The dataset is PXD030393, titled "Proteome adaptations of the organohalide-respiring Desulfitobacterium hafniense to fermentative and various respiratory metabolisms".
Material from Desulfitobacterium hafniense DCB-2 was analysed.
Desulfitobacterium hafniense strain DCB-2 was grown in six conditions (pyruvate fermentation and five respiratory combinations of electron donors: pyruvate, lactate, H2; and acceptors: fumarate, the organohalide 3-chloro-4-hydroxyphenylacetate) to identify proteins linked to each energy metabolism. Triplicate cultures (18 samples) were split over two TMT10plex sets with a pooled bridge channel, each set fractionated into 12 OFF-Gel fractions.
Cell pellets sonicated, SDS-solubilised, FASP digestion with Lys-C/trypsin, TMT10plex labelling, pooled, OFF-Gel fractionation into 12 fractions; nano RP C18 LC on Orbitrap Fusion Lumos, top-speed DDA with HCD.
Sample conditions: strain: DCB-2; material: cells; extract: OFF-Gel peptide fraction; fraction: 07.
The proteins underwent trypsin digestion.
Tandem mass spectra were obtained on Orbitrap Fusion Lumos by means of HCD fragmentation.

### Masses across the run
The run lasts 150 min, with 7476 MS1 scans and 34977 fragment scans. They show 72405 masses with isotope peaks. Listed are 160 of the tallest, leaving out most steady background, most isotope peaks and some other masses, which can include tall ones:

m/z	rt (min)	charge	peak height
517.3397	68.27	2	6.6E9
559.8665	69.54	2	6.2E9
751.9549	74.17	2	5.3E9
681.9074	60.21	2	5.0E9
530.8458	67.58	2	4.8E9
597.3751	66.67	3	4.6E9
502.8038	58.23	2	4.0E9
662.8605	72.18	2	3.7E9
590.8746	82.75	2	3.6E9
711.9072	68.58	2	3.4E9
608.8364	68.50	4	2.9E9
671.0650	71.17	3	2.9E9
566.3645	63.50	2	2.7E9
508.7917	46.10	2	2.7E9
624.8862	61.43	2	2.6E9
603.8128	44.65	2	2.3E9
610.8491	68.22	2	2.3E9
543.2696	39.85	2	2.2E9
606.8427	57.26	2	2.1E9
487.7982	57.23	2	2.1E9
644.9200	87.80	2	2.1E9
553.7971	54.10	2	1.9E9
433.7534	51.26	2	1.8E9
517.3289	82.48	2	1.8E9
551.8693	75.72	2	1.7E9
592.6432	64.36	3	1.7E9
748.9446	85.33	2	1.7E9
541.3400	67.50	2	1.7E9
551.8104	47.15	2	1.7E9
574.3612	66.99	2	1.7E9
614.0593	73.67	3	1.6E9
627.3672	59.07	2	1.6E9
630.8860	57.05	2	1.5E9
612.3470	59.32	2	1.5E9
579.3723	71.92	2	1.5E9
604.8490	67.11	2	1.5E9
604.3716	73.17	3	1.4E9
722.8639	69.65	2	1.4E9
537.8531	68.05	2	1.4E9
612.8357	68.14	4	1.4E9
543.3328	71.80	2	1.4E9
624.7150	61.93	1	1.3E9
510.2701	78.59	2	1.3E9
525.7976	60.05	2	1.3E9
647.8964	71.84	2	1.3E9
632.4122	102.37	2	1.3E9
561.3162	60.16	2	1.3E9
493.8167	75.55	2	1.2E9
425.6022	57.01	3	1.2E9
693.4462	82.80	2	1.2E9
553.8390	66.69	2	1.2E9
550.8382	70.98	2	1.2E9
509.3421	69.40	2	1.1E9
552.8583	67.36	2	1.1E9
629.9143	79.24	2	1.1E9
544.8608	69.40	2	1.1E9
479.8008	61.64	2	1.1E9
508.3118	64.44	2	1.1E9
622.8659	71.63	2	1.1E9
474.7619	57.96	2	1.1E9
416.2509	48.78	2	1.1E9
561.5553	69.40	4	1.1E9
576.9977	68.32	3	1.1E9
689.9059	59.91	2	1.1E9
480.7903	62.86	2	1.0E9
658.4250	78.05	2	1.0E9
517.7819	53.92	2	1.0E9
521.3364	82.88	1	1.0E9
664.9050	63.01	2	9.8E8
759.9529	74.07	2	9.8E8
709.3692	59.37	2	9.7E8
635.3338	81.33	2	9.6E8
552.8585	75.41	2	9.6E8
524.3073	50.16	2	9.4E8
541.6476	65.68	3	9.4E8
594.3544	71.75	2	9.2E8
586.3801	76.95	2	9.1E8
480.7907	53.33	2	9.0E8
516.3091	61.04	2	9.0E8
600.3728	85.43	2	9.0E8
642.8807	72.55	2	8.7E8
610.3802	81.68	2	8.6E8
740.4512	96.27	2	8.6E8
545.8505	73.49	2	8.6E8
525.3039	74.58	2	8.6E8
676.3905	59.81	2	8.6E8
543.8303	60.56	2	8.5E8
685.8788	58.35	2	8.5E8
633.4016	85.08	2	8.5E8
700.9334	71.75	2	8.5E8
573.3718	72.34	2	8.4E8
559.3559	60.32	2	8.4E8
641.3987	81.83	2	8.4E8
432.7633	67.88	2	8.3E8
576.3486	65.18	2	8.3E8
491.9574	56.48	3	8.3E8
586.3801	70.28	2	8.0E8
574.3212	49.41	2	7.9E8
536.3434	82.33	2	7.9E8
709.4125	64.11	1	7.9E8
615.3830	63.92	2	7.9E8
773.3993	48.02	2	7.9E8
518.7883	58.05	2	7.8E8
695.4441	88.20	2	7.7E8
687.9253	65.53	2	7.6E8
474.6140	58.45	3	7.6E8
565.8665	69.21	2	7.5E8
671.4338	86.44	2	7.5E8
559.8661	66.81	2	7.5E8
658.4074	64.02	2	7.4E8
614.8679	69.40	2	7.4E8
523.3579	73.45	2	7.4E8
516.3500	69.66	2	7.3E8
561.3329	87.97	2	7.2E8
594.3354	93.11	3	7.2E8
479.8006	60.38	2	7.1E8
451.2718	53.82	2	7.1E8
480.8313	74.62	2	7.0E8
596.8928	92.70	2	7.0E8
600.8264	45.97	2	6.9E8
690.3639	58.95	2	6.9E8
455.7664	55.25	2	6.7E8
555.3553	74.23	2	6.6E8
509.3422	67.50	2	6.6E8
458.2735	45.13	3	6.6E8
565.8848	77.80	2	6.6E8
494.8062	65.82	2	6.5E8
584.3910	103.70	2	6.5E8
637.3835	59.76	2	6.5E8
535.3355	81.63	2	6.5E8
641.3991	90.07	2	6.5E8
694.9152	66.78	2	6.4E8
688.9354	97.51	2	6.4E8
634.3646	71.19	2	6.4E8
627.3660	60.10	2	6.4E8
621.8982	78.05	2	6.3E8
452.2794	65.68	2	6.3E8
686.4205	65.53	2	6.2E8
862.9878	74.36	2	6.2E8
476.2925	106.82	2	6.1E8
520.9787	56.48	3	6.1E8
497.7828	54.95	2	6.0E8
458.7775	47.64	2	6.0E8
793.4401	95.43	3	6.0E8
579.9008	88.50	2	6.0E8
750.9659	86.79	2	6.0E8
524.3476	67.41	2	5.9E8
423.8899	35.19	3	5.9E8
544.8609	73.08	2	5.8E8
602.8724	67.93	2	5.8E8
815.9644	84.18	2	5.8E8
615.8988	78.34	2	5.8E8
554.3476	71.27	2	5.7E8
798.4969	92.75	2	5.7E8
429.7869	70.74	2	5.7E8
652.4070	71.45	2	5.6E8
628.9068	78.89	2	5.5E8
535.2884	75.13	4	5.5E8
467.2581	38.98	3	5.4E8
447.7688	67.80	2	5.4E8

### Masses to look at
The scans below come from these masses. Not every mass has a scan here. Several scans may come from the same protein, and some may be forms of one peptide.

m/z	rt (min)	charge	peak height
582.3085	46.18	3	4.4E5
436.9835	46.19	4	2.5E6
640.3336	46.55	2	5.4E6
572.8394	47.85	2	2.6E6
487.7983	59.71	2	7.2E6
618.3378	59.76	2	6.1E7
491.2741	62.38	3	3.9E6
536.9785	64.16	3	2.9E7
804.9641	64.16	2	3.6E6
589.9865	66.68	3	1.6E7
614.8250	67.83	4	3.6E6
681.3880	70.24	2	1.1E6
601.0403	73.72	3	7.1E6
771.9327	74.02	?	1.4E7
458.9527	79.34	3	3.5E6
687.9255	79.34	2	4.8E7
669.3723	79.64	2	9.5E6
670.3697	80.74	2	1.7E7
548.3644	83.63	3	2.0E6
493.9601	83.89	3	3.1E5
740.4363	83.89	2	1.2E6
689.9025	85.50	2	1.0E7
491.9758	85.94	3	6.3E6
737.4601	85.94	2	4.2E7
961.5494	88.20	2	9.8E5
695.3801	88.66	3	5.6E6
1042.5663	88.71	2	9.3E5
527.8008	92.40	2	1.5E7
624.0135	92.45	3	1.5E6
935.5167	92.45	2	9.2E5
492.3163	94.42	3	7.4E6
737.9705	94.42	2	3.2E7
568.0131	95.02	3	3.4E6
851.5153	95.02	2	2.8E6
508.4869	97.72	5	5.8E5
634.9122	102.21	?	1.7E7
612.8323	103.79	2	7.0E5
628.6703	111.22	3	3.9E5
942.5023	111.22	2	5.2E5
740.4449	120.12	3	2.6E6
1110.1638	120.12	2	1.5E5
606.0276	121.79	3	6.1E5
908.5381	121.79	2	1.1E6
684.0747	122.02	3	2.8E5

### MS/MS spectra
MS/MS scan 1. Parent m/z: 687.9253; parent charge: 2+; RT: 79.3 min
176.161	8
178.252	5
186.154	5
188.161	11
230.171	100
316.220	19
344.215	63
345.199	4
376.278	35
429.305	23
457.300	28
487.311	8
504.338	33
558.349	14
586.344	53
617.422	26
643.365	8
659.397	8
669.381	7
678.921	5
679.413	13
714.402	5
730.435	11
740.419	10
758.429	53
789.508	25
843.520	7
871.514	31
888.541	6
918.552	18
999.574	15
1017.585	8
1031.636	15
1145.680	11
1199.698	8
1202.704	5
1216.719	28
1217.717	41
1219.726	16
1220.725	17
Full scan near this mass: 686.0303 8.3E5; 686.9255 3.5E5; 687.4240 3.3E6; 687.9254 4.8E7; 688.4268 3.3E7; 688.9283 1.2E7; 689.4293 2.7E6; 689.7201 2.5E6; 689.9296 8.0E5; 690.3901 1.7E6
Explained peaks:
ion	m/z
cleaved tag	230.171
a(1)	316.220
b(1)	344.215
y(1)	376.278
a(2)	429.305
b(2)	457.300
y(2)-NH3	487.311
y(2)	504.338
a(3)	558.349
b(3)	586.344
y(3)	617.422
b(4)-H2O	669.381
prec-H2O++	678.921
prec-NH3++	679.413
a(5)	730.435
b(5)-H2O	740.419
b(5)	758.429
y(5)	789.508
a(6)	843.520
b(6)	871.514
y(6)	918.552
b(7)	999.574
y(7)	1031.636
First choice: [+229.1629]-NLETALQK[+229.1629] (confident)
Protein: Carbamoyl phosphate synthase large chain (carB, B8FT10)

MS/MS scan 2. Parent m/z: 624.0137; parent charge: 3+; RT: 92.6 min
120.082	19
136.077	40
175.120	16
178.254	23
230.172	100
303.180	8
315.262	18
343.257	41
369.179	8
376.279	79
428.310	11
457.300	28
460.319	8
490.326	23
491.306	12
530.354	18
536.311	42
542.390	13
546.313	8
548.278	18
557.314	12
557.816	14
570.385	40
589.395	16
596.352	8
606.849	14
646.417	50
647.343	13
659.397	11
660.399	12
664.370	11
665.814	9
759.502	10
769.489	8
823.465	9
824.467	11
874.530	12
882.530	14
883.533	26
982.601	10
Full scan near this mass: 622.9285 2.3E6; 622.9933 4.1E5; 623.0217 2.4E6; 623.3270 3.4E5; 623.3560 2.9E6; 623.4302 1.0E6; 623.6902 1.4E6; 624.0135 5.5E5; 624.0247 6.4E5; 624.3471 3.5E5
Explained peaks:
ion	m/z
immonium F	120.082
cleaved tag	230.172
a(1)	315.262
b(1)	343.257
y(1)	376.279
b(2)	490.326
y(2)	536.311
b(3)	589.395
b(4)	646.417
y(3)-NH3	647.343
y(3)	664.370
b(5)	759.502
b(6)	874.530
First choice: [+229.1629]-IFVGIDSGSTQC[+57.0215]K[+229.1629] (confident)
Protein: CoA-substrate-specific enzyme activase (Dhaf_3911, B8FSD8)

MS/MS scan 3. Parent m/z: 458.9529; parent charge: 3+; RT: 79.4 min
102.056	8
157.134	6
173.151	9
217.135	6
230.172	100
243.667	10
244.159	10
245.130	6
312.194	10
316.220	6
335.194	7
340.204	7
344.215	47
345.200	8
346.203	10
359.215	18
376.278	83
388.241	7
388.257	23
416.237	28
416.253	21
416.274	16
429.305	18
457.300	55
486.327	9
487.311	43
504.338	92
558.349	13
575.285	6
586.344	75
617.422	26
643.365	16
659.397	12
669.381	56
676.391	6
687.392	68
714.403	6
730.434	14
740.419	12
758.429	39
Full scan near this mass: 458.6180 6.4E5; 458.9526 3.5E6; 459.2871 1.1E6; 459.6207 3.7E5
The same neutral mass as scan 1, in a different charge state and at about the same time. Recurring here: scan 1's b(1), b(2), b(3), b(5), y(1), y(2) and y(3).
Explained peaks:
ion	m/z
immonium E	102.056
cleaved tag	230.172
y(2)-NH3++	244.159
a(1)	316.220
b(1)	344.215
y(1)	376.278
a(2)	429.305
b(2)	457.300
y(2)-H2O	486.327
y(2)-NH3	487.311
y(2)	504.338
a(3)	558.349
b(3)	586.344
y(3)	617.422
a(4)	659.397
b(4)-H2O	669.381
b(4)	687.392
a(5)	730.434
b(5)-H2O	740.419
b(5)	758.429
First choice: [+229.1629]-NLETALQK[+229.1629] (confident)
Protein: Carbamoyl phosphate synthase large chain (carB, B8FT10)

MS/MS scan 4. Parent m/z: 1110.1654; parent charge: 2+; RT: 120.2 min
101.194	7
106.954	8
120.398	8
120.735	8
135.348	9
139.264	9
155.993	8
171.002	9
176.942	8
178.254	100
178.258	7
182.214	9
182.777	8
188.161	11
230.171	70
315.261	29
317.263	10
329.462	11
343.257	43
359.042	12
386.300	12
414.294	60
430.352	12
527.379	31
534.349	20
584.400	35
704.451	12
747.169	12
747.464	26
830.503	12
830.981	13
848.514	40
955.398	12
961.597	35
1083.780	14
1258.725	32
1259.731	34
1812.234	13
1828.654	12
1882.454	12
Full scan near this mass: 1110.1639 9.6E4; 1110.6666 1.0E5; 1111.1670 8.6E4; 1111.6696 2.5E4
Explained peaks:
ion	m/z
cleaved tag	230.171
a(1)	315.261
b(1)	343.257
a(2)	386.300
b(2)	414.294
b(3)	527.379
y(3)	534.349
b(4)	584.400
y(5)	704.451
b(5)	747.464
b(6)-H2O	830.503
b(6)	848.514
b(7)	961.597
y(10)	1258.725
y(10) isotope	1259.731
First choice: [+229.1629]-IALGYTLPELTNAVTGK[+229.1629] (confident)
Protein: Carbamoyl phosphate synthase large chain (carB, B8FT10)

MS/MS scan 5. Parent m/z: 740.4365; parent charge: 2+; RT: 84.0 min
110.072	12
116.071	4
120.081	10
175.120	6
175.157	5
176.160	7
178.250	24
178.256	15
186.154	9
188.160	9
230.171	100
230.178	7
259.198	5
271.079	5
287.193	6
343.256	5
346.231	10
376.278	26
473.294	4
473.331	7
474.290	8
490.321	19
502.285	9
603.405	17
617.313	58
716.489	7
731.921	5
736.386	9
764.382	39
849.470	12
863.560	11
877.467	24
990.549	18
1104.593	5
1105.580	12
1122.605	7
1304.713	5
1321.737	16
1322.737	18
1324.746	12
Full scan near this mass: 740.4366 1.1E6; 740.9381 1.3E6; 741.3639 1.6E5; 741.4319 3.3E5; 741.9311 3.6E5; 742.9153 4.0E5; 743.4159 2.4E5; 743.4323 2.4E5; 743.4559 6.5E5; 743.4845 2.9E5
Explained peaks:
ion	m/z
immonium F	120.081
cleaved tag	230.171
a(1)	259.198
b(1)	287.193
a(2)	346.231
y(1)	376.278
y(2)-NH3	473.294
a(3)	474.290
y(2)	490.321
b(3)	502.285
y(3)	603.405
b(4)	617.313
y(4)	716.489
prec-NH3++	731.921
a(5)	736.386
b(5)	764.382
a(6)	849.470
y(5)	863.560
b(6)	877.467
b(7)	990.549
b(8)	1104.593
First choice: [+229.1629]-GSQDFILNK[+229.1629] (confident)
Protein: Transcriptional regulator, MarR family (Dhaf_0508, B8FU26)

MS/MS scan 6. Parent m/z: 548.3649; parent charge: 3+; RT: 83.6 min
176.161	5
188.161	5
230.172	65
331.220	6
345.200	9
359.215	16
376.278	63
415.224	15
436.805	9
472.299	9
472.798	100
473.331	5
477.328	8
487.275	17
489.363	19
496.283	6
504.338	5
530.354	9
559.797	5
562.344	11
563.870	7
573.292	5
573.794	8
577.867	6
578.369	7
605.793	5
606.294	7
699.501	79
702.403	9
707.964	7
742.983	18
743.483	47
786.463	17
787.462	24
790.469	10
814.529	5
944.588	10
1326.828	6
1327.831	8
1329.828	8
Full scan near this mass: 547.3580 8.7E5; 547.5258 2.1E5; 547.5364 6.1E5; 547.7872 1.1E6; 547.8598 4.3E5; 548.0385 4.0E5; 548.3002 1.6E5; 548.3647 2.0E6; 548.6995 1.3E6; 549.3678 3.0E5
Explained peaks:
ion	m/z
cleaved tag	230.172
a(1)	331.220
b(1)	359.215
y(1)	376.278
b(2)	472.299
b(4)++	472.798
y(2)	489.363
b(6)++	577.867
b(6)++ isotope	578.369
y(4)	699.501
y(5)	814.529
b(4)	944.588
First choice: [+229.1629]-EIK[+229.1629]DPLLK[+229.1629] (confident)
Protein: Arginase (Dhaf_0755, B8FW33)

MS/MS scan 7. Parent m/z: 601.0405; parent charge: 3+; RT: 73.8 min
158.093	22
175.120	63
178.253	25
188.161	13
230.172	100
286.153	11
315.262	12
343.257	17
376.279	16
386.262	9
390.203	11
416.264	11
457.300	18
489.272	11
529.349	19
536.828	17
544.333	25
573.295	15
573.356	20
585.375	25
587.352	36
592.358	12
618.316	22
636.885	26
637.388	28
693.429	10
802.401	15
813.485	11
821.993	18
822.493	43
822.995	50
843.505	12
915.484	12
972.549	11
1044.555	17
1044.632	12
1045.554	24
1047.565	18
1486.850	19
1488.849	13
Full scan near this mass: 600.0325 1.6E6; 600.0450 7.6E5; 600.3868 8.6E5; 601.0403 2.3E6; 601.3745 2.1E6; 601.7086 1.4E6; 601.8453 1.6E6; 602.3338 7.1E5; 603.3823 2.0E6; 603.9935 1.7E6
Explained peaks:
ion	m/z
y(1)-NH3	158.093
y(1)	175.120
cleaved tag	230.172
y(3)-NH3	286.153
a(1)	315.262
b(1)	343.257
y(4)	416.264
y(5)	529.349
b(5)++	536.828
b(6)++	587.352
b(7)++	636.885
b(7)++ isotope	637.388
b(8)++	693.429
y(8)	843.505
y(9)	972.549
First choice: [+229.1629]-IK[+229.1629]EENTVIIGAR (confident)
Protein: Arginase (Dhaf_0755, B8FW33)

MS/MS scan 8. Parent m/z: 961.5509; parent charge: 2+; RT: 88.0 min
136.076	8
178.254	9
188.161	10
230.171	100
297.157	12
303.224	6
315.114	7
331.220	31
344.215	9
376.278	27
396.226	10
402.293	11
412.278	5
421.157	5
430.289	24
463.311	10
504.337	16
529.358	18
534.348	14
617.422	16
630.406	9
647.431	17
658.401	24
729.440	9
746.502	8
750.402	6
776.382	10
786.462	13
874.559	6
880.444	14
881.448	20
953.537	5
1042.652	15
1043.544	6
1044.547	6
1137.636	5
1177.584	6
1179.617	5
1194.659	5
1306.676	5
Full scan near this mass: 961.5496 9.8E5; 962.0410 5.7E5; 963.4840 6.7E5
Explained peaks:
ion	m/z
immonium Y	136.076
cleaved tag	230.171
a(1)	303.224
GPC[+57.0215] internal	315.114
b(1)	331.220
y(1)	376.278
a(2)	402.293
b(2)-H2O	412.278
PC[+57.0215]Y internal	421.157
b(2)	430.289
y(2)	504.337
b(3)	529.358
y(3)	617.422
a(4)	630.406
b(4)	658.401
b(5)	729.440
b(6)	786.462
b(8)	1043.544
b(8) isotope	1044.547
First choice: [+229.1629]-TVVEAGPC[+57.0215]YVIQK[+229.1629] (confident)
Protein: Large ribosomal subunit protein uL3 (rplC, Q250N2)

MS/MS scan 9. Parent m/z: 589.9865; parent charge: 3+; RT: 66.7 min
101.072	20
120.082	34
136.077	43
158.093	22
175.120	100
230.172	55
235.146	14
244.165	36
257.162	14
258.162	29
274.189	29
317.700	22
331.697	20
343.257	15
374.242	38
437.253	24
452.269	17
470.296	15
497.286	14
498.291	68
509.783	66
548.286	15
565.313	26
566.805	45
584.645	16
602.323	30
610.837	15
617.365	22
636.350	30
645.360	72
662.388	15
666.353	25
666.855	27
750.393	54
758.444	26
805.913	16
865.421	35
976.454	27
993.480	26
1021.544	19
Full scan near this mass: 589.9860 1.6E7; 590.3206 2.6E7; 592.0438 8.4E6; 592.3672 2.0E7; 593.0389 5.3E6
Explained peaks:
ion	m/z
immonium Q	101.072
immonium F	120.082
immonium Y	136.077
y(1)-NH3	158.093
y(1)	175.120
cleaved tag	230.172
y(2)-NH3	257.162
b(2)++	258.162
y(2)	274.189
b(3)++	331.697
y(3)	437.253
b(5)++	452.269
b(2)-NH3	498.291
b(6)++	509.783
y(4)-NH3	548.286
y(4)	565.313
b(7)++	566.805
b(8)++	602.323
y(5)	636.350
b(3)-NH3	645.360
b(3)	662.388
b(9)++	666.353
b(9)++ isotope	666.855
y(6)	750.393
b(4)-NH3	758.444
y(7)	865.421
y(8)-NH3	976.454
y(8)	993.480
First choice: [+229.1629]-REFIQDNAQYVR (confident)
Protein: DNA gyrase subunit B (gyrB, B8FXX0)

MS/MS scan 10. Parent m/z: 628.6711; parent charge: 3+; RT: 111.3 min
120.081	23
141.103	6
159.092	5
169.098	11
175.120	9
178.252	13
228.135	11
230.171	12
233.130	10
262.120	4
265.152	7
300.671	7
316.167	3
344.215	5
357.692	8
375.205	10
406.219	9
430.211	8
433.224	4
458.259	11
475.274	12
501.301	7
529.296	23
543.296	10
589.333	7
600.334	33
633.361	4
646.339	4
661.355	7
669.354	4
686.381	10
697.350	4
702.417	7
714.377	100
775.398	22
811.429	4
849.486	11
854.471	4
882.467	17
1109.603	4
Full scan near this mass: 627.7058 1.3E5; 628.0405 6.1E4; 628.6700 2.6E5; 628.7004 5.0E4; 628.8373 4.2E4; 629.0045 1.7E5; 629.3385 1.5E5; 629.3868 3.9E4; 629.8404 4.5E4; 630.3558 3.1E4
Explained peaks:
ion	m/z
immonium F	120.081
immonium W	159.092
y(1)	175.120
cleaved tag	230.171
b(3)	475.274
y(5)	589.333
a(4)	633.361
b(4)	661.355
y(6)	702.417
b(5)	775.398
y(7)	849.486
y(9)	1109.603
First choice: [+229.1629]-ASSWNPYFLTAIER (confident)
Protein: Carbamoyl phosphate synthase large chain (carB, B8FT10)

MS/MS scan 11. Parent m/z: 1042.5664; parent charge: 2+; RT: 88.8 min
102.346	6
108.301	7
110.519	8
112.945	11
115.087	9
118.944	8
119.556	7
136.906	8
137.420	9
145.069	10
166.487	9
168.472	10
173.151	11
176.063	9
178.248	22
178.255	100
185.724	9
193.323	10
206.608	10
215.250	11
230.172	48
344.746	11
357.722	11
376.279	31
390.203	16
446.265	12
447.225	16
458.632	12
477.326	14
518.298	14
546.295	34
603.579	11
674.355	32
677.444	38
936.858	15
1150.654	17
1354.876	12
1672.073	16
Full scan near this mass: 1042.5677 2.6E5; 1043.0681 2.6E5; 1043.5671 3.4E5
Explained peaks:
ion	m/z
cleaved tag	230.172
y(1)	376.279
b(1)	390.203
b(2)	447.225
y(2)	477.326
a(3)	518.298
b(3)	546.295
b(4)	674.355
y(4)	677.444
y(9)	1150.654
First choice: [+229.1629]-C[+57.0215]GVQLM[+15.9949]GTSLDSITK[+229.1629] (confident)
Protein: Carbamoyl phosphate synthase large chain (carB, B8FT10)

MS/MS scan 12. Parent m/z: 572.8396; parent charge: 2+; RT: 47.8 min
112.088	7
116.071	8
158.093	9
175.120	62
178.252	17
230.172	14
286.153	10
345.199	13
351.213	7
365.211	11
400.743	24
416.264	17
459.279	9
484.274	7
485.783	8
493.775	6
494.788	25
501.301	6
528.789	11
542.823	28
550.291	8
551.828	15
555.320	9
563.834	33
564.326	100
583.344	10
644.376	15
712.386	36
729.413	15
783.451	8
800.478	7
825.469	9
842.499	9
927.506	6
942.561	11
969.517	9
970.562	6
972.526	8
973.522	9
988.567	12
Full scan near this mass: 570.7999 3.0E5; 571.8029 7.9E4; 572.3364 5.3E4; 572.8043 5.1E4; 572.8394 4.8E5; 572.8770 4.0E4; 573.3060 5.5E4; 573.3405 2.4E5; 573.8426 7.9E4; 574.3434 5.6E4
Explained peaks:
ion	m/z
immonium R-NH3	112.088
y(1)-NH3	158.093
y(1)	175.120
cleaved tag	230.172
y(2)-NH3	286.153
b(1)	345.199
b(4)++	365.211
y(6)++	400.743
y(3)	416.264
b(2)-NH3	484.274
b(6)++	485.783
b(2)	501.301
prec-H2O++	563.834
prec-NH3++	564.326
b(3)-NH3	583.344
y(5)	644.376
b(4)-NH3	712.386
b(4)	729.413
y(6)-NH3	783.451
y(6)	800.478
b(5)-NH3	825.469
b(5)	842.499
a(6)	942.561
b(6)	970.562
First choice: [+229.1629]-DRVEIQR (confident)
Protein: DNA gyrase subunit B (gyrB, B8FXX0)

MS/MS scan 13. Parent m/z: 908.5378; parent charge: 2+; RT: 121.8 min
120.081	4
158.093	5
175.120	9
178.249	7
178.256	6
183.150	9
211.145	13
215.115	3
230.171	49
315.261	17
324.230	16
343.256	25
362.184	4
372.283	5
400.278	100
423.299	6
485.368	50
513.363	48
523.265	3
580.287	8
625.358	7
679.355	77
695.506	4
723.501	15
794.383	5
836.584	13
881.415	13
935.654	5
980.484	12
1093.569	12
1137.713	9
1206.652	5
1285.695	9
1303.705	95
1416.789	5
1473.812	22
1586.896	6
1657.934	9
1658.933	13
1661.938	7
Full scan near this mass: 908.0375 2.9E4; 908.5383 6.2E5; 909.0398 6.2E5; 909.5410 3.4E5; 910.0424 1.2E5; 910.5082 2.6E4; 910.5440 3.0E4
Explained peaks:
ion	m/z
immonium F	120.081
y(1)-NH3	158.093
y(1)	175.120
IP-CO internal	183.150
IP internal	211.145
y(2)-NH3	215.115
cleaved tag	230.171
a(1)	315.261
IPL internal	324.230
b(1)	343.256
y(3)-NH3	362.184
a(2)	372.283
b(2)	400.278
PLLV internal	423.299
a(3)	485.368
b(3)	513.363
y(5)	523.265
y(6)	580.287
PLLVSD internal	625.358
y(7)	679.355
a(5)	695.506
b(5)	723.501
y(8)	794.383
b(6)	836.584
y(9)	881.415
b(7)	935.654
y(10)	980.484
y(11)	1093.569
b(9)	1137.713
y(12)	1206.652
y(13)-H2O	1285.695
y(13)	1303.705
y(14)	1416.789
y(15)	1473.812
First choice: [+229.1629]-LGIPLLVSDVGGSFGR (confident)
Protein: Probable chemoreceptor glutamine deamidase CheD (cheD, B8FTP6)

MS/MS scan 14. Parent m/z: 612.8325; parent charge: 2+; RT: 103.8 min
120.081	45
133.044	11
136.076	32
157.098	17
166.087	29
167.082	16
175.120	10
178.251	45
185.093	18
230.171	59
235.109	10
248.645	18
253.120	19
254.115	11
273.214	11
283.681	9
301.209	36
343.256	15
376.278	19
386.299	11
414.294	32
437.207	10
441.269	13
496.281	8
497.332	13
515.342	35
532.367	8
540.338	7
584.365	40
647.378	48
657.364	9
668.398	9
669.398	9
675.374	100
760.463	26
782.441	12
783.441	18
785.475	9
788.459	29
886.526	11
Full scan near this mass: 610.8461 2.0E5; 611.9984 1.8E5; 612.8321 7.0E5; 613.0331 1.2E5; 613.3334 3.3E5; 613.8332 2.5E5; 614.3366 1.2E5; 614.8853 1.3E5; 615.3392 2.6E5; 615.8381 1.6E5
Explained peaks:
ion	m/z
immonium F	120.081
immonium C(cam)	133.044
PS-CO internal	157.098
y(1)	166.087
PS-H2O internal	167.082
PS internal	185.093
cleaved tag	230.171
y(2)-H2O	235.109
y(2)	253.120
a(1)	273.214
b(1)	301.209
a(2)	386.299
b(2)	414.294
y(4)	437.207
b(3)-H2O	497.332
b(3)	515.342
a(4)	647.378
b(4)-H2O	657.364
b(4)	675.374
a(5)	760.463
b(5)	788.459
First choice: [+229.1629]-AITC[+57.0215]LPSSF (confident)
Protein: Transcriptional regulator, LysR family (Dhaf_4615, B8FXL5)

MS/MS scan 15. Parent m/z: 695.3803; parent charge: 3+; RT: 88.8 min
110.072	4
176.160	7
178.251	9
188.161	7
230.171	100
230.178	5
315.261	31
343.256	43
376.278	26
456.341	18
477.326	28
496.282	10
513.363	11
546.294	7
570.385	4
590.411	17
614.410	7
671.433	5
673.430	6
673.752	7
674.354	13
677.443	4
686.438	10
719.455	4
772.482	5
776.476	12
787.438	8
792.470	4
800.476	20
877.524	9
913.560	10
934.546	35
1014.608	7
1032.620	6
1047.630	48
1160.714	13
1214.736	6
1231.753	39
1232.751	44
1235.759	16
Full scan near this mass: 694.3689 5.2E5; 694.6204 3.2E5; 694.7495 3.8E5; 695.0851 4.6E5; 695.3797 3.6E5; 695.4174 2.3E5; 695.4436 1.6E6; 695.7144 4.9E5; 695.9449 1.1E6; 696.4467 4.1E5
The same neutral mass as scan 11, in a different charge state and at about the same time. Recurring here: that scan's b(3), b(4), y(1), y(2) and y(4).
Explained peaks:
ion	m/z
cleaved tag	230.171
y(1)	376.278
y(2)	477.326
b(3)	546.294
y(3)	590.411
b(4)	674.354
y(4)	677.443
b(5)	787.438
y(5)	792.470
First choice: [+229.1629]-C[+57.0215]GVQLM[+15.9949]GTSLDSITK[+229.1629] (confident)
Protein: Carbamoyl phosphate synthase large chain (carB, B8FT10)

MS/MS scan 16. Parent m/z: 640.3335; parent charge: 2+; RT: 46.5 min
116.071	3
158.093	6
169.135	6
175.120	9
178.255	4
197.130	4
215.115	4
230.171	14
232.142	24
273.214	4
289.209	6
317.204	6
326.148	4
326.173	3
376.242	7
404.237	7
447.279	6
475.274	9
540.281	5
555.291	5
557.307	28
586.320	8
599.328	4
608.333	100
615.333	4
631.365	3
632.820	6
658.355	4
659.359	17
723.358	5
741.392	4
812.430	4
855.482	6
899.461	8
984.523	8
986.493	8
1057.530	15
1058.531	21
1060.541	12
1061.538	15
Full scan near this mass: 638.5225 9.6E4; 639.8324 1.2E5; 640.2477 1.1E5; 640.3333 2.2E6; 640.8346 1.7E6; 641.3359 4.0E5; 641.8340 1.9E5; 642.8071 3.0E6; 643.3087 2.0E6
Explained peaks:
ion	m/z
y(1)-NH3	158.093
y(1)	175.120
y(2)-NH3	215.115
cleaved tag	230.171
y(2)	232.142
a(1)	289.209
b(1)	317.204
PVE internal	326.173
a(2)	376.242
b(2)	404.237
a(3)	447.279
b(3)	475.274
y(5)-NH3	540.281
y(5)	557.307
prec-CH4SO++	608.333
y(6)	658.355
b(5)-CH4SO	659.359
b(5)	723.358
y(7)-CH4SO	741.392
y(8)-CH4SO	812.430
b(7)-CH4SO	855.482
y(9)-CH4SO	899.461
b(8)-CH4SO	984.523
First choice: [+229.1629]-SSAM[+15.9949]TPVEGR (confident)
Protein: Probable peptidoglycan glycosyltransferase FtsW (Dhaf_3384, B8G2Q2)

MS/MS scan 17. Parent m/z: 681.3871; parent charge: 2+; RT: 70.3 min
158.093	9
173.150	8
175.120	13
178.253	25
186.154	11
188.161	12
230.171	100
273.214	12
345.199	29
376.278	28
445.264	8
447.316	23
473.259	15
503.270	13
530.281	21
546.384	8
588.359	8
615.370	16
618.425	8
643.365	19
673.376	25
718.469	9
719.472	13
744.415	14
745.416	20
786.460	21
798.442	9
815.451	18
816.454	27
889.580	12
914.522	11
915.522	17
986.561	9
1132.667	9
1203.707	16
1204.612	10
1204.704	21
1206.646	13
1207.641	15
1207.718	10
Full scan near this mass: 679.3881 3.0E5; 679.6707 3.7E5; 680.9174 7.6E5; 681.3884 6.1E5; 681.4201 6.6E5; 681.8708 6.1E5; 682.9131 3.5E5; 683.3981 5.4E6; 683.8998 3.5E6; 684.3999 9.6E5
Explained peaks:
ion	m/z
y(1)-NH3	158.093
y(1)	175.120
cleaved tag	230.171
y(7)++	345.199
b(3)	503.270
b(5)	673.376
b(6)	786.460
First choice: [+229.1629]-GESIGLVGSTGR (fairly confident)
Protein: Peptidase M23 (Dhaf_2752, B8FWG5)
Probably mixed in: [+229.1629]-DQGLTAVAK[+229.1629] (2+), giving y(1) 376.278, y(2) 447.316, b(2) 473.259, b(3) 530.281, y(3) 546.384, b(4) 643.365, y(5) 718.469, b(5) 744.415, b(6) 815.451, b(7) 914.522

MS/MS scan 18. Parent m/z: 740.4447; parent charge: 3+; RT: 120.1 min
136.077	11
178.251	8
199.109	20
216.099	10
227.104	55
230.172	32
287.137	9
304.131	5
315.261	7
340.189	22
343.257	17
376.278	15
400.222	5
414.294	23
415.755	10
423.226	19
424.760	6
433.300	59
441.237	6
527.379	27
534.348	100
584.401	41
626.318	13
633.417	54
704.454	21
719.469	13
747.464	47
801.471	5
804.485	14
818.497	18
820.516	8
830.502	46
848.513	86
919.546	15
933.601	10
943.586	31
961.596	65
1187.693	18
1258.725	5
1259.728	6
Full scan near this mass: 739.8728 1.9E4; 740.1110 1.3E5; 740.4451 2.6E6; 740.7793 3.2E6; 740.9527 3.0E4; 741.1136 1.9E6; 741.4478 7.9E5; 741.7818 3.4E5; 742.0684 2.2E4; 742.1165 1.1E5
The same neutral mass as scan 4, at another charge and at about the same time. Shared peaks include scan 4's b(3), b(4), b(5), b(6), b(7), y(3), y(5) and y(10).
Explained peaks:
ion	m/z
immonium Y	136.077
PE-CO internal	199.109
TN internal	216.099
PE internal	227.104
cleaved tag	230.172
TNA internal	287.137
a(1)	315.261
LPE internal	340.189
b(1)	343.257
y(1)	376.278
LTNA internal	400.222
b(2)	414.294
y(2)	433.300
TLPE internal	441.237
b(3)	527.379
y(3)	534.348
b(4)	584.401
PELTNA internal	626.318
y(4)	633.417
y(5)	704.454
a(5)	719.469
b(5)	747.464
y(6)-NH3	801.471
y(6)	818.497
a(6)	820.516
b(6)-H2O	830.502
b(6)	848.513
y(7)	919.546
a(7)	933.601
b(7)-H2O	943.586
b(7)	961.596
b(9)	1187.693
y(10)	1258.725
y(10) isotope	1259.728
First choice: [+229.1629]-IALGYTLPELTNAVTGK[+229.1629] (confident)
Protein: Carbamoyl phosphate synthase large chain (carB, B8FT10)

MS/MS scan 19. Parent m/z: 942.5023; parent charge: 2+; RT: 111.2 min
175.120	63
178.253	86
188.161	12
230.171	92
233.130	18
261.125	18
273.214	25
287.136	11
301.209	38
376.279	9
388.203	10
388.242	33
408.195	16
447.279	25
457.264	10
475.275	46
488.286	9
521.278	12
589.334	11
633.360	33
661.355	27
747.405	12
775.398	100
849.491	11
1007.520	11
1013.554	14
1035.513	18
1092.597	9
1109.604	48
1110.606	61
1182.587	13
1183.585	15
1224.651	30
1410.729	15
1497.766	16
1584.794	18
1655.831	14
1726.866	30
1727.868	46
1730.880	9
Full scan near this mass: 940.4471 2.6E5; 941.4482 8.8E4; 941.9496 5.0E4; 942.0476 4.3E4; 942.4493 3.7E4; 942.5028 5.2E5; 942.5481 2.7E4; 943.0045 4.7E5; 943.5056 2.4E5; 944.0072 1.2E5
The same neutral mass as scan 10, at another charge and at about the same time. The peaks in common include that scan's b(3), b(4), b(5), y(1), y(5), y(7) and y(9).
Explained peaks:
ion	m/z
y(1)	175.120
cleaved tag	230.171
PY-CO internal	233.130
PY internal	261.125
a(1)	273.214
y(2)-NH3	287.136
b(1)	301.209
b(2)	388.242
PYF internal	408.195
a(3)	447.279
b(3)-H2O	457.264
b(3)	475.275
y(4)	488.286
PYFL internal	521.278
y(5)	589.334
a(4)	633.360
b(4)	661.355
a(5)	747.405
b(5)	775.398
y(7)	849.491
a(7)	1007.520
b(7)	1035.513
y(9)	1109.604
y(9) isotope	1110.606
b(8)	1182.587
b(8) isotope	1183.585
First choice: [+229.1629]-ASSWNPYFLTAIER (confident)
Protein: Carbamoyl phosphate synthase large chain (carB, B8FT10)

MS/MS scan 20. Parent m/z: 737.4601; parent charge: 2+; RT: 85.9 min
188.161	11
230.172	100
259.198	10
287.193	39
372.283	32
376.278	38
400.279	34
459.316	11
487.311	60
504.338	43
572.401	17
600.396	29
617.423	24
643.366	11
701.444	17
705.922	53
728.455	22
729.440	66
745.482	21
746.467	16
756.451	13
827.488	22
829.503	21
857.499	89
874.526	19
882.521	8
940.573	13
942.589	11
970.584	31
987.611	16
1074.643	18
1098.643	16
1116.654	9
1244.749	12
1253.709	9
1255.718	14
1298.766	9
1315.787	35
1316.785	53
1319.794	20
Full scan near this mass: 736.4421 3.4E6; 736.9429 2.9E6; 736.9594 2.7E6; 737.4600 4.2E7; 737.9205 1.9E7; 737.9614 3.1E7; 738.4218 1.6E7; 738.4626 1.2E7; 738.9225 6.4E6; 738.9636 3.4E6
Explained peaks:
ion	m/z
cleaved tag	230.172
a(1)	259.198
b(1)	287.193
a(2)	372.283
y(1)	376.278
b(2)	400.279
a(3)	459.316
b(3)	487.311
y(2)	504.338
a(4)	572.401
b(4)	600.396
y(3)	617.423
a(5)	701.444
prec-H2O++	728.455
b(5)	729.440
y(4)	745.482
a(6)	829.503
b(6)	857.499
y(5)	874.526
a(7)	942.589
b(7)	970.584
y(6)	987.611
y(7)	1074.643
b(8)	1098.643
First choice: [+229.1629]-GLSLEQIQK[+229.1629] (confident)
Protein: Carbamoyl phosphate synthase large chain (carB, B8FT10)

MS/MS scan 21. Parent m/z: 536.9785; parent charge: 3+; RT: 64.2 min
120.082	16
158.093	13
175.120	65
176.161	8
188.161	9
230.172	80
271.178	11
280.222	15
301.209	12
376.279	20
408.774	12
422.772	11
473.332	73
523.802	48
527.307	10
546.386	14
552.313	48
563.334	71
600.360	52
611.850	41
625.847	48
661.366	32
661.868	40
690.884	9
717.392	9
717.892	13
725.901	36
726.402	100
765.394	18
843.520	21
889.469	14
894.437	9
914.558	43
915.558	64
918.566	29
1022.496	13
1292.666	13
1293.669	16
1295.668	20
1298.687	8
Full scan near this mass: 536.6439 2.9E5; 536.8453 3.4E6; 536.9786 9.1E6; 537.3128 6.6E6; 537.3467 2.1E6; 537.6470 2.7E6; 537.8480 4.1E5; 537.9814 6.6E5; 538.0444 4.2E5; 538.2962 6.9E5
Explained peaks:
ion	m/z
immonium F	120.082
y(1)-NH3	158.093
y(1)	175.120
cleaved tag	230.172
y(2)-NH3	271.178
b(3)++	422.772
b(5)++	523.802
b(6)++	552.313
y(5)	563.334
b(7)++	625.847
b(8)++	661.366
b(8)++ isotope	661.868
y(7)	765.394
y(8)	894.437
y(9)	1022.496
First choice: [+229.1629]-K[+229.1629]QESDGFAIR (confident)
Protein: Carbamoyl phosphate synthase large chain (carB, B8FT10)

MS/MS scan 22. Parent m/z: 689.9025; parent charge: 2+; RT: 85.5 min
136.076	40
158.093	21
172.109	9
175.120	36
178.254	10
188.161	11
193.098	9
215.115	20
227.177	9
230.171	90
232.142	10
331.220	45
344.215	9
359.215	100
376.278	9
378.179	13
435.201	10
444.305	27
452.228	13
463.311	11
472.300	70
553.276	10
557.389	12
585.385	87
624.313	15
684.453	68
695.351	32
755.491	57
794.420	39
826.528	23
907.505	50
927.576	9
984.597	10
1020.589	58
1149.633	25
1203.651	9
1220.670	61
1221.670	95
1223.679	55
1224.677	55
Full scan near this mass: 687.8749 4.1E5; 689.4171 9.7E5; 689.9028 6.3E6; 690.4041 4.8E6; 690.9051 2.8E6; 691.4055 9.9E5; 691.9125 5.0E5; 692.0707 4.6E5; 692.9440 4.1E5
Explained peaks:
ion	m/z
immonium Y	136.076
y(1)-NH3	158.093
y(1)	175.120
y(2)-NH3	215.115
IL internal	227.177
cleaved tag	230.171
y(2)	232.142
a(1)	331.220
b(1)	359.215
y(3)-NH3	378.179
y(4)-NH3	435.201
a(2)	444.305
y(4)	452.228
b(2)	472.300
y(5)	553.276
a(3)	557.389
b(3)	585.385
y(6)	624.313
b(4)	684.453
y(7)	695.351
b(5)	755.491
y(8)	794.420
b(6)	826.528
y(9)	907.505
b(7)	927.576
b(8)	984.597
y(10)	1020.589
First choice: [+229.1629]-EILVAATGYGR (confident)
Protein: CoA-substrate-specific enzyme activase (Dhaf_3911, B8FSD8)

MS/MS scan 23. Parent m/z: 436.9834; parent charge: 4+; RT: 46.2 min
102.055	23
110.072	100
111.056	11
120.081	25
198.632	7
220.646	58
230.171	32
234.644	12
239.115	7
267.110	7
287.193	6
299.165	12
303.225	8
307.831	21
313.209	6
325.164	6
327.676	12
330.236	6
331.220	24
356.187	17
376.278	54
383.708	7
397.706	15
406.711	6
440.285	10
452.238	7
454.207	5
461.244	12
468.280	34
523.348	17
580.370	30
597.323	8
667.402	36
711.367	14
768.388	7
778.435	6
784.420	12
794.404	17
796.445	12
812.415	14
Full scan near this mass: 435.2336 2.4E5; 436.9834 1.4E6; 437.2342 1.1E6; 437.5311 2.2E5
Explained peaks:
ion	m/z
immonium E	102.055
immonium H	110.072
immonium F	120.081
cleaved tag	230.171
b(2)++	234.644
TH internal	239.115
HE internal	267.110
b(3)++	299.165
a(1)	303.225
b(4)++	327.676
b(1)	331.220
b(5)++	356.187
y(1)	376.278
b(6)-H2O++	397.706
b(6)++	406.711
a(2)	440.285
b(2)	468.280
y(2)	523.348
y(3)	580.370
b(3)	597.323
y(4)	667.402
b(5)	711.367
y(5)-H2O	778.435
a(6)	784.420
b(6)-H2O	794.404
y(5)	796.445
b(6)	812.415
First choice: [+229.1629]-THEGGTHESGFK[+229.1629] (confident)
Protein: DNA gyrase subunit B (gyrB, B8FXX0)

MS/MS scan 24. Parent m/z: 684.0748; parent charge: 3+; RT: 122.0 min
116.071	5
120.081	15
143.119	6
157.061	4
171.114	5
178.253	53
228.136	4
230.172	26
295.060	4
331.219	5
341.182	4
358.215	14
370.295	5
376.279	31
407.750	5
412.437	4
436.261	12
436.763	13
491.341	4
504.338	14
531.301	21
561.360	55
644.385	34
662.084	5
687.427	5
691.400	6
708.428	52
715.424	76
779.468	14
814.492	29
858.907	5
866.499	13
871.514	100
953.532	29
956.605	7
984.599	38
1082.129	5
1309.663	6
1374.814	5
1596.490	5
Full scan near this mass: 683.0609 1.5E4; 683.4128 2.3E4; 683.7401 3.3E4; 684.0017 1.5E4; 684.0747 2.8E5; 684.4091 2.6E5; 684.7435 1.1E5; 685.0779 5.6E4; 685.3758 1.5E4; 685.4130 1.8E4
Explained peaks:
ion	m/z
immonium F	120.081
AV-CO internal	143.119
AV internal	171.114
AVG internal	228.136
cleaved tag	230.172
b(1)	331.219
y(1)	376.279
y(2)	504.338
b(3)	531.301
y(3)	561.360
b(4)	644.385
a(5)	687.427
y(4)-NH3	691.400
y(4)	708.428
b(5)	715.424
y(5)	779.468
b(6)	814.492
y(6)	866.499
b(7)	871.514
y(7)	953.532
a(8)	956.605
b(8)	984.599
First choice: [+229.1629]-TAELAVGLISSAFGQK[+229.1629] (confident)
Protein: Arginase (Dhaf_0755, B8FW33)

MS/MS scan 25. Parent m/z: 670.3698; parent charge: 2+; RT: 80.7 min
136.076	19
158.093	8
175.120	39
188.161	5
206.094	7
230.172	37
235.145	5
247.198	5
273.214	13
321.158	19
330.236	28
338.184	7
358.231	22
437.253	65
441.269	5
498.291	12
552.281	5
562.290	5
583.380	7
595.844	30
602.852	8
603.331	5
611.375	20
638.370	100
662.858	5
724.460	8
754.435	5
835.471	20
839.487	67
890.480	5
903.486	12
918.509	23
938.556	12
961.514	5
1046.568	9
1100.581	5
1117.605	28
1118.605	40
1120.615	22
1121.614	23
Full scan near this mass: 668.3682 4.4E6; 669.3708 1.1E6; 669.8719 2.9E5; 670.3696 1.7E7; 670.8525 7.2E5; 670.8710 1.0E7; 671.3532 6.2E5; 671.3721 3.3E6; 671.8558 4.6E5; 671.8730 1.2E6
Explained peaks:
ion	m/z
immonium Y	136.076
y(1)-NH3	158.093
y(1)	175.120
cleaved tag	230.172
y(2)-NH3	321.158
a(1)	330.236
y(2)	338.184
b(1)	358.231
y(3)	437.253
b(2)-CH4SO	441.269
b(3)-CH4SO	498.291
y(4)	552.281
b(3)	562.290
b(4)-CH4SO	611.375
prec-CH4SO++	638.370
b(5)-CH4SO	724.460
y(7)	835.471
b(6)-CH4SO	839.487
b(6)	903.486
y(8)-CH4SO	918.509
b(7)-CH4SO	938.556
First choice: [+229.1629]-QM[+15.9949]GLLDVYR (confident)
Protein: Prevent-host-death family protein (Dhaf_4491, B8FWJ4)

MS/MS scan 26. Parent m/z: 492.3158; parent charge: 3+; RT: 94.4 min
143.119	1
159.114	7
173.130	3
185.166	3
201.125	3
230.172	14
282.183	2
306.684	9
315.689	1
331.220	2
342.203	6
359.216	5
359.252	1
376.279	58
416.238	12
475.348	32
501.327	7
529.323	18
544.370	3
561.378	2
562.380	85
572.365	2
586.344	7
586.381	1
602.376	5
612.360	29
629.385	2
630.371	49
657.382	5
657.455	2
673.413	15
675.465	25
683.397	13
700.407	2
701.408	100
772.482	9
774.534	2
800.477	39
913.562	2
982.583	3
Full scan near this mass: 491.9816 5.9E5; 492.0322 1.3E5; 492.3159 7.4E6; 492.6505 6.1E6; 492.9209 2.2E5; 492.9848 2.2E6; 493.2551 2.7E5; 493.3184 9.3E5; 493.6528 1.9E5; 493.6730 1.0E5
Explained peaks:
ion	m/z
IS-CO internal	173.130
IS internal	201.125
cleaved tag	230.172
a(1)	331.220
b(1)	359.216
y(1)-NH3	359.252
y(1)	376.279
b(2)	416.238
y(2)	475.348
a(3)	501.327
b(3)	529.323
y(3)-H2O	544.370
y(3)	562.380
a(4)	602.376
b(4)-H2O	612.360
b(4)	630.371
y(4)-H2O	657.455
a(5)	673.413
y(4)	675.465
b(5)-H2O	683.397
b(5)	701.408
a(6)	772.482
y(5)	774.534
b(6)	800.477
b(7)	913.562
b(8)-H2O	982.583
First choice: [+229.1629]-EGLTAVISVK[+229.1629] (confident)
Protein: DNA gyrase subunit B (gyrB, B8FXX0)

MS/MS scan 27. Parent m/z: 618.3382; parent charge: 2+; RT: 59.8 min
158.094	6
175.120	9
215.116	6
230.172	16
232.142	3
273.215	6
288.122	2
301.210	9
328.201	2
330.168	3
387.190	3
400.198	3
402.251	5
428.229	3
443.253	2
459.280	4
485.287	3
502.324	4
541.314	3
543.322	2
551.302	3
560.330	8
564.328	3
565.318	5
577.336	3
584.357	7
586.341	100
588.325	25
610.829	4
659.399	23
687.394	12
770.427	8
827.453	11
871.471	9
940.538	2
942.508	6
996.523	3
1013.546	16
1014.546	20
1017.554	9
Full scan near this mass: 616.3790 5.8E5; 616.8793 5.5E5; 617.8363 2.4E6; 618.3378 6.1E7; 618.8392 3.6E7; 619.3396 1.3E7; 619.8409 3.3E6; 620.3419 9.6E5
Explained peaks:
ion	m/z
y(1)-NH3	158.094
y(1)	175.120
y(2)-NH3	215.116
cleaved tag	230.172
y(2)	232.142
a(1)	273.215
TGE internal	288.122
b(1)	301.210
y(3)-NH3	328.201
TGEV internal	387.190
b(3)	459.280
y(5)-CH4SO	485.287
a(4)	560.330
y(6)-CH4SO	584.357
prec-CH4SO++	586.341
b(4)	588.325
a(5)	659.399
b(5)	687.394
y(8)-CH4SO	770.427
b(7)-CH4SO	827.453
y(9)-CH4SO	871.471
b(8)-CH4SO	940.538
First choice: [+229.1629]-ATGEVM[+15.9949]GLGR (confident)
Protein: Carbamoyl phosphate synthase large chain (carB, B8FT10)

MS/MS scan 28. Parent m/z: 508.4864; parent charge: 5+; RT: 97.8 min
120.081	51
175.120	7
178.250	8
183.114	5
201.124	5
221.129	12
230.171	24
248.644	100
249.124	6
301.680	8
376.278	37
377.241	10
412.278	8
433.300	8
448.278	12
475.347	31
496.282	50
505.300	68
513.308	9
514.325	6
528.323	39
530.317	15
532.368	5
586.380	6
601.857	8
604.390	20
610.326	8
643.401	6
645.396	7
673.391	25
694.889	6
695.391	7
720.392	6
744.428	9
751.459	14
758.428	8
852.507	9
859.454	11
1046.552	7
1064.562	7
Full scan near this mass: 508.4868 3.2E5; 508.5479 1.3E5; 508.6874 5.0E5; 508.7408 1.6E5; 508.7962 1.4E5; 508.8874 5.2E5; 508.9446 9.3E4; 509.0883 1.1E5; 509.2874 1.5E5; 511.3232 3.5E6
Explained peaks: none made
First choice: no reliable match

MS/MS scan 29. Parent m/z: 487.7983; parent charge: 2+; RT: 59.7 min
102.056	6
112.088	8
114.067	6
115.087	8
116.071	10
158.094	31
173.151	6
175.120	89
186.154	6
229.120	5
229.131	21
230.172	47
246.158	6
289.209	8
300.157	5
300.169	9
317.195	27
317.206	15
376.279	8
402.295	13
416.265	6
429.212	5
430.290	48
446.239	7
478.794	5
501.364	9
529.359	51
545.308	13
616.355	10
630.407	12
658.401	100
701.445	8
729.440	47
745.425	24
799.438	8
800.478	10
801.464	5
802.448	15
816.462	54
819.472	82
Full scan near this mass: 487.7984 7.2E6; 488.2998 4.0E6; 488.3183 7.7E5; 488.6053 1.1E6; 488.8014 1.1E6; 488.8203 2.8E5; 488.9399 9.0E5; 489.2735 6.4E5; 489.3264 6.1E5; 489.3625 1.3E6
Explained peaks:
ion	m/z
immonium E	102.056
immonium R-NH3	112.088
y(1)-NH3	158.094
y(1)	175.120
VE internal	229.120
y(2)-NH3	229.131
cleaved tag	230.172
y(2)	246.158
a(1)	289.209
VEA internal	300.157
y(3)-NH3	300.169
y(3)	317.195
b(1)	317.206
a(2)	402.295
y(4)-NH3	429.212
b(2)	430.290
y(4)	446.239
prec-H2O++	478.794
a(3)	501.364
b(3)	529.359
y(5)	545.308
a(4)	630.407
b(4)	658.401
a(5)	701.445
b(5)	729.440
b(6)	800.478
First choice: [+229.1629]-SLVEAAR (confident)
Protein: Transcriptional regulator, LysR family (Dhaf_4615, B8FXL5)

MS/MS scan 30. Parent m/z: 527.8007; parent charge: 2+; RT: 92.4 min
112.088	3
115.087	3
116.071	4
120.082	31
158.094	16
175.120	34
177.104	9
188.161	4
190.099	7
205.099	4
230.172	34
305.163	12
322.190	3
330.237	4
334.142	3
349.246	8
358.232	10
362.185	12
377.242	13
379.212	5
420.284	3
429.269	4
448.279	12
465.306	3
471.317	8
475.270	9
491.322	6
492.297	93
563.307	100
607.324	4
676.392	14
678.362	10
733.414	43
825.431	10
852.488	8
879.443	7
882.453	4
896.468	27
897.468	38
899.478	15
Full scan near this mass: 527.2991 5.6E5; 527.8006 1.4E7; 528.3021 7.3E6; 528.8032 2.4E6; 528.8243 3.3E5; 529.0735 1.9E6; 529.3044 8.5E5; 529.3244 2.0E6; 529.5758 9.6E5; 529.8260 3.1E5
Explained peaks:
ion	m/z
immonium R-NH3	112.088
immonium F	120.082
y(1)-NH3	158.094
y(1)	175.120
GF-CO internal	177.104
GF internal	205.099
cleaved tag	230.172
y(2)-NH3	305.163
y(2)	322.190
a(1)	349.246
y(3)-NH3	362.185
b(1)	377.242
y(3)	379.212
a(2)	420.284
b(2)	448.279
y(4)-NH3	475.270
y(4)	492.297
b(3)	563.307
y(5)	607.324
b(4)	676.392
y(6)	678.362
b(5)	733.414
First choice: [+229.1629]-FADLGFR (confident)
Protein: Carbamoyl phosphate synthase large chain (carB, B8FT10)

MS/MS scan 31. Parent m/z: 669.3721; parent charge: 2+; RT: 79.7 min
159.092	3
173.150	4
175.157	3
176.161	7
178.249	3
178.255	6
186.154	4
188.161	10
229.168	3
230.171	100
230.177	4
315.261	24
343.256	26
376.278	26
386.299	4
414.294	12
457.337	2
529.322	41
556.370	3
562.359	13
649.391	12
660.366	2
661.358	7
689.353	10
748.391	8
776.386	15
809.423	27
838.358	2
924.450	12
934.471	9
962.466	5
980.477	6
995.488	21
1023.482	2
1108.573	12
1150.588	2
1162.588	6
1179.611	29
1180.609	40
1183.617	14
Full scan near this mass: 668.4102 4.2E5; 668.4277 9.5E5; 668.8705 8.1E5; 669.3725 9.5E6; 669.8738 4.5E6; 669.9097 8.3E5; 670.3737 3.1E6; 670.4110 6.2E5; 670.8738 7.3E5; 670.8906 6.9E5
Explained peaks:
ion	m/z
immonium W	159.092
cleaved tag	230.171
a(1)	315.261
b(1)	343.256
y(1)	376.278
a(2)	386.299
b(2)	414.294
b(3)	529.322
y(2)	562.359
y(3)	649.391
prec-H2O++	660.366
a(4)	661.358
b(4)	689.353
a(5)	748.391
b(5)	776.386
y(4)	809.423
y(5)	924.450
a(6)	934.471
b(6)	962.466
y(6)	995.488
First choice: [+229.1629]-LADC[+57.0215]SWK[+229.1629] (confident)
Protein: DNA gyrase subunit B (gyrB, B8FXX0)

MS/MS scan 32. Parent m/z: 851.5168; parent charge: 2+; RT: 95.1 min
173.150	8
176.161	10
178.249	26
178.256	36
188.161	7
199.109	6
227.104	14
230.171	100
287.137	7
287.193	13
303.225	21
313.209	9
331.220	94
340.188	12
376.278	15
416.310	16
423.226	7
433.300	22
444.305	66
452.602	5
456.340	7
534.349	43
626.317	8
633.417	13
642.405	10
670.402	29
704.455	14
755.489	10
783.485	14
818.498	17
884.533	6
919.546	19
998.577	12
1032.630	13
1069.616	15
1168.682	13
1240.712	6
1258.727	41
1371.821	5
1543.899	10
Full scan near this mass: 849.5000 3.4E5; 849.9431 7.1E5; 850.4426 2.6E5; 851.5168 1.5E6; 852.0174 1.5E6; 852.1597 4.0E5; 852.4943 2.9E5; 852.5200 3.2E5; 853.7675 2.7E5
Compared with scan 18, the neutral mass is about 517.29 Da lighter. Shared peaks include that scan's y(1), y(2), y(3), y(4), y(5), y(6), y(7) and y(10). Shifted by that mass: that scan's b(6) to 331.220 (b(1) here), b(7) to 444.305 (b(2) here), b(9) to 670.402 (b(4) here).
Explained peaks:
ion	m/z
PE-CO internal	199.109
PE internal	227.104
cleaved tag	230.171
TNA internal	287.137
a(1)	303.225
b(1)	331.220
LPE internal	340.188
y(1)	376.278
a(2)	416.310
y(2)	433.300
b(2)	444.305
y(3)	534.349
PELTNA internal	626.317
y(4)	633.417
a(4)	642.405
b(4)	670.402
y(5)	704.455
a(5)	755.489
b(5)	783.485
y(6)	818.498
b(6)	884.533
y(7)	919.546
b(7)	998.577
y(8)	1032.630
b(8)	1069.616
b(9)	1168.682
y(10)-H2O	1240.712
y(10)	1258.727
y(11)	1371.821
First choice: [+229.1629]-TLPELTNAVTGK[+229.1629] (confident)
Protein: Carbamoyl phosphate synthase large chain (carB, B8FT10)

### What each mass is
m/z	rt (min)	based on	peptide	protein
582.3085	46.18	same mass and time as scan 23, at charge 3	[+229.1629]-THEGGTHESGFK[+229.1629]	gyrB
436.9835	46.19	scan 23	[+229.1629]-THEGGTHESGFK[+229.1629]	gyrB
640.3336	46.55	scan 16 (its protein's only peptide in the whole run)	[+229.1629]-SSAM[+15.9949]TPVEGR	Probable peptidoglycan glycosyltransferase FtsW (B8G2Q2) (rests on one peptide)
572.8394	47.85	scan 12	[+229.1629]-DRVEIQR	gyrB
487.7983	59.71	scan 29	[+229.1629]-SLVEAAR	Transcriptional regulator, LysR family (B8FXL5)
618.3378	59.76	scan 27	[+229.1629]-ATGEVM[+15.9949]GLGR	carB
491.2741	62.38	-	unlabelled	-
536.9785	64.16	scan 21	[+229.1629]-K[+229.1629]QESDGFAIR	carB
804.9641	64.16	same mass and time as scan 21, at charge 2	[+229.1629]-K[+229.1629]QESDGFAIR	carB
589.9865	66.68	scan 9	[+229.1629]-REFIQDNAQYVR	gyrB
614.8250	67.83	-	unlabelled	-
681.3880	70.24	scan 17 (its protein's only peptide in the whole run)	[+229.1629]-GESIGLVGSTGR	Peptidase M23 (B8FWG5) (rests on one peptide)
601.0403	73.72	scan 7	[+229.1629]-IK[+229.1629]EENTVIIGAR	Arginase (B8FW33)
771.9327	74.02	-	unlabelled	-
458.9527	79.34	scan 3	[+229.1629]-NLETALQK[+229.1629]	carB
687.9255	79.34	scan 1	[+229.1629]-NLETALQK[+229.1629]	carB
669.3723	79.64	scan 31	[+229.1629]-LADC[+57.0215]SWK[+229.1629]	gyrB
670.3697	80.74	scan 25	[+229.1629]-QM[+15.9949]GLLDVYR	Prevent-host-death family protein (B8FWJ4)
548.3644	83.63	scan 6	[+229.1629]-EIK[+229.1629]DPLLK[+229.1629]	Arginase (B8FW33)
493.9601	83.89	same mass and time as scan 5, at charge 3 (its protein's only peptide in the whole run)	[+229.1629]-GSQDFILNK[+229.1629]	Transcriptional regulator, MarR family (B8FU26) (rests on one peptide)
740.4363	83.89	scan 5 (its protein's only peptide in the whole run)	[+229.1629]-GSQDFILNK[+229.1629]	Transcriptional regulator, MarR family (B8FU26) (rests on one peptide)
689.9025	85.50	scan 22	[+229.1629]-EILVAATGYGR	CoA-substrate-specific enzyme activase (B8FSD8)
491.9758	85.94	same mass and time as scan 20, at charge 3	[+229.1629]-GLSLEQIQK[+229.1629]	carB
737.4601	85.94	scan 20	[+229.1629]-GLSLEQIQK[+229.1629]	carB
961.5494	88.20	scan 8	[+229.1629]-TVVEAGPC[+57.0215]YVIQK[+229.1629]	rplC
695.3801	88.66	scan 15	[+229.1629]-C[+57.0215]GVQLM[+15.9949]GTSLDSITK[+229.1629]	carB
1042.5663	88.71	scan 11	[+229.1629]-C[+57.0215]GVQLM[+15.9949]GTSLDSITK[+229.1629]	carB
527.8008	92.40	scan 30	[+229.1629]-FADLGFR	carB
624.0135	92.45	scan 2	[+229.1629]-IFVGIDSGSTQC[+57.0215]K[+229.1629]	CoA-substrate-specific enzyme activase (B8FSD8)
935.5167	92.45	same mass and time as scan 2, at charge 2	[+229.1629]-IFVGIDSGSTQC[+57.0215]K[+229.1629]	CoA-substrate-specific enzyme activase (B8FSD8)
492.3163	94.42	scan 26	[+229.1629]-EGLTAVISVK[+229.1629]	gyrB
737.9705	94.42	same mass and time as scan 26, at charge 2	[+229.1629]-EGLTAVISVK[+229.1629]	gyrB
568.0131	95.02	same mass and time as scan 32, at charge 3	[+229.1629]-TLPELTNAVTGK[+229.1629]	carB
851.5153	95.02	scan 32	[+229.1629]-TLPELTNAVTGK[+229.1629]	carB
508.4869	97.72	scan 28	unlabelled	-
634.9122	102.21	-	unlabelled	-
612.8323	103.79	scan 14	[+229.1629]-AITC[+57.0215]LPSSF	Transcriptional regulator, LysR family (B8FXL5)
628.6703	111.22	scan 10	[+229.1629]-ASSWNPYFLTAIER	carB
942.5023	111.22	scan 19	[+229.1629]-ASSWNPYFLTAIER	carB
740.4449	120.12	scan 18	[+229.1629]-IALGYTLPELTNAVTGK[+229.1629]	carB
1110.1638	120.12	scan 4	[+229.1629]-IALGYTLPELTNAVTGK[+229.1629]	carB
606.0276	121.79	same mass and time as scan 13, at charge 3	[+229.1629]-LGIPLLVSDVGGSFGR	cheD
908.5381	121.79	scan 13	[+229.1629]-LGIPLLVSDVGGSFGR	cheD
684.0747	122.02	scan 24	[+229.1629]-TAELAVGLISSAFGQK[+229.1629]	Arginase (B8FW33)

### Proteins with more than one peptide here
- Scans 1, 3, 4, 10, 11, 15, 18, 19, 20, 21, 27, 30 and 32: 9 peptides of Carbamoyl phosphate synthase large chain (carB, B8FT10). These scans cover residues 117-131, 331-347, 384-401, 448-470, 963-969 and 1021-1030 of its 1065 residues.
- Scans 2 and 22: 2 peptides of CoA-substrate-specific enzyme activase (Dhaf_3911, B8FSD8). These scans cover residues 4-16 and 58-68 of its 264 residues.
- Scans 6, 7 and 24: 3 peptides of Arginase (Dhaf_0755, B8FW33). These scans cover residues 60-67, 165-176 and 283-298 of its 301 residues.
- Scans 9, 12, 23, 26 and 31: 5 peptides of DNA gyrase subunit B (gyrB, B8FXX0). These scans cover residues 286-297, 328-337, 418-424, 572-578 and 629-640 of its 644 residues.
- Scans 14 and 29: 2 peptides of Transcriptional regulator, LysR family (Dhaf_4615, B8FXL5). These scans cover residues 21-27 and 242-250 of its 307 residues.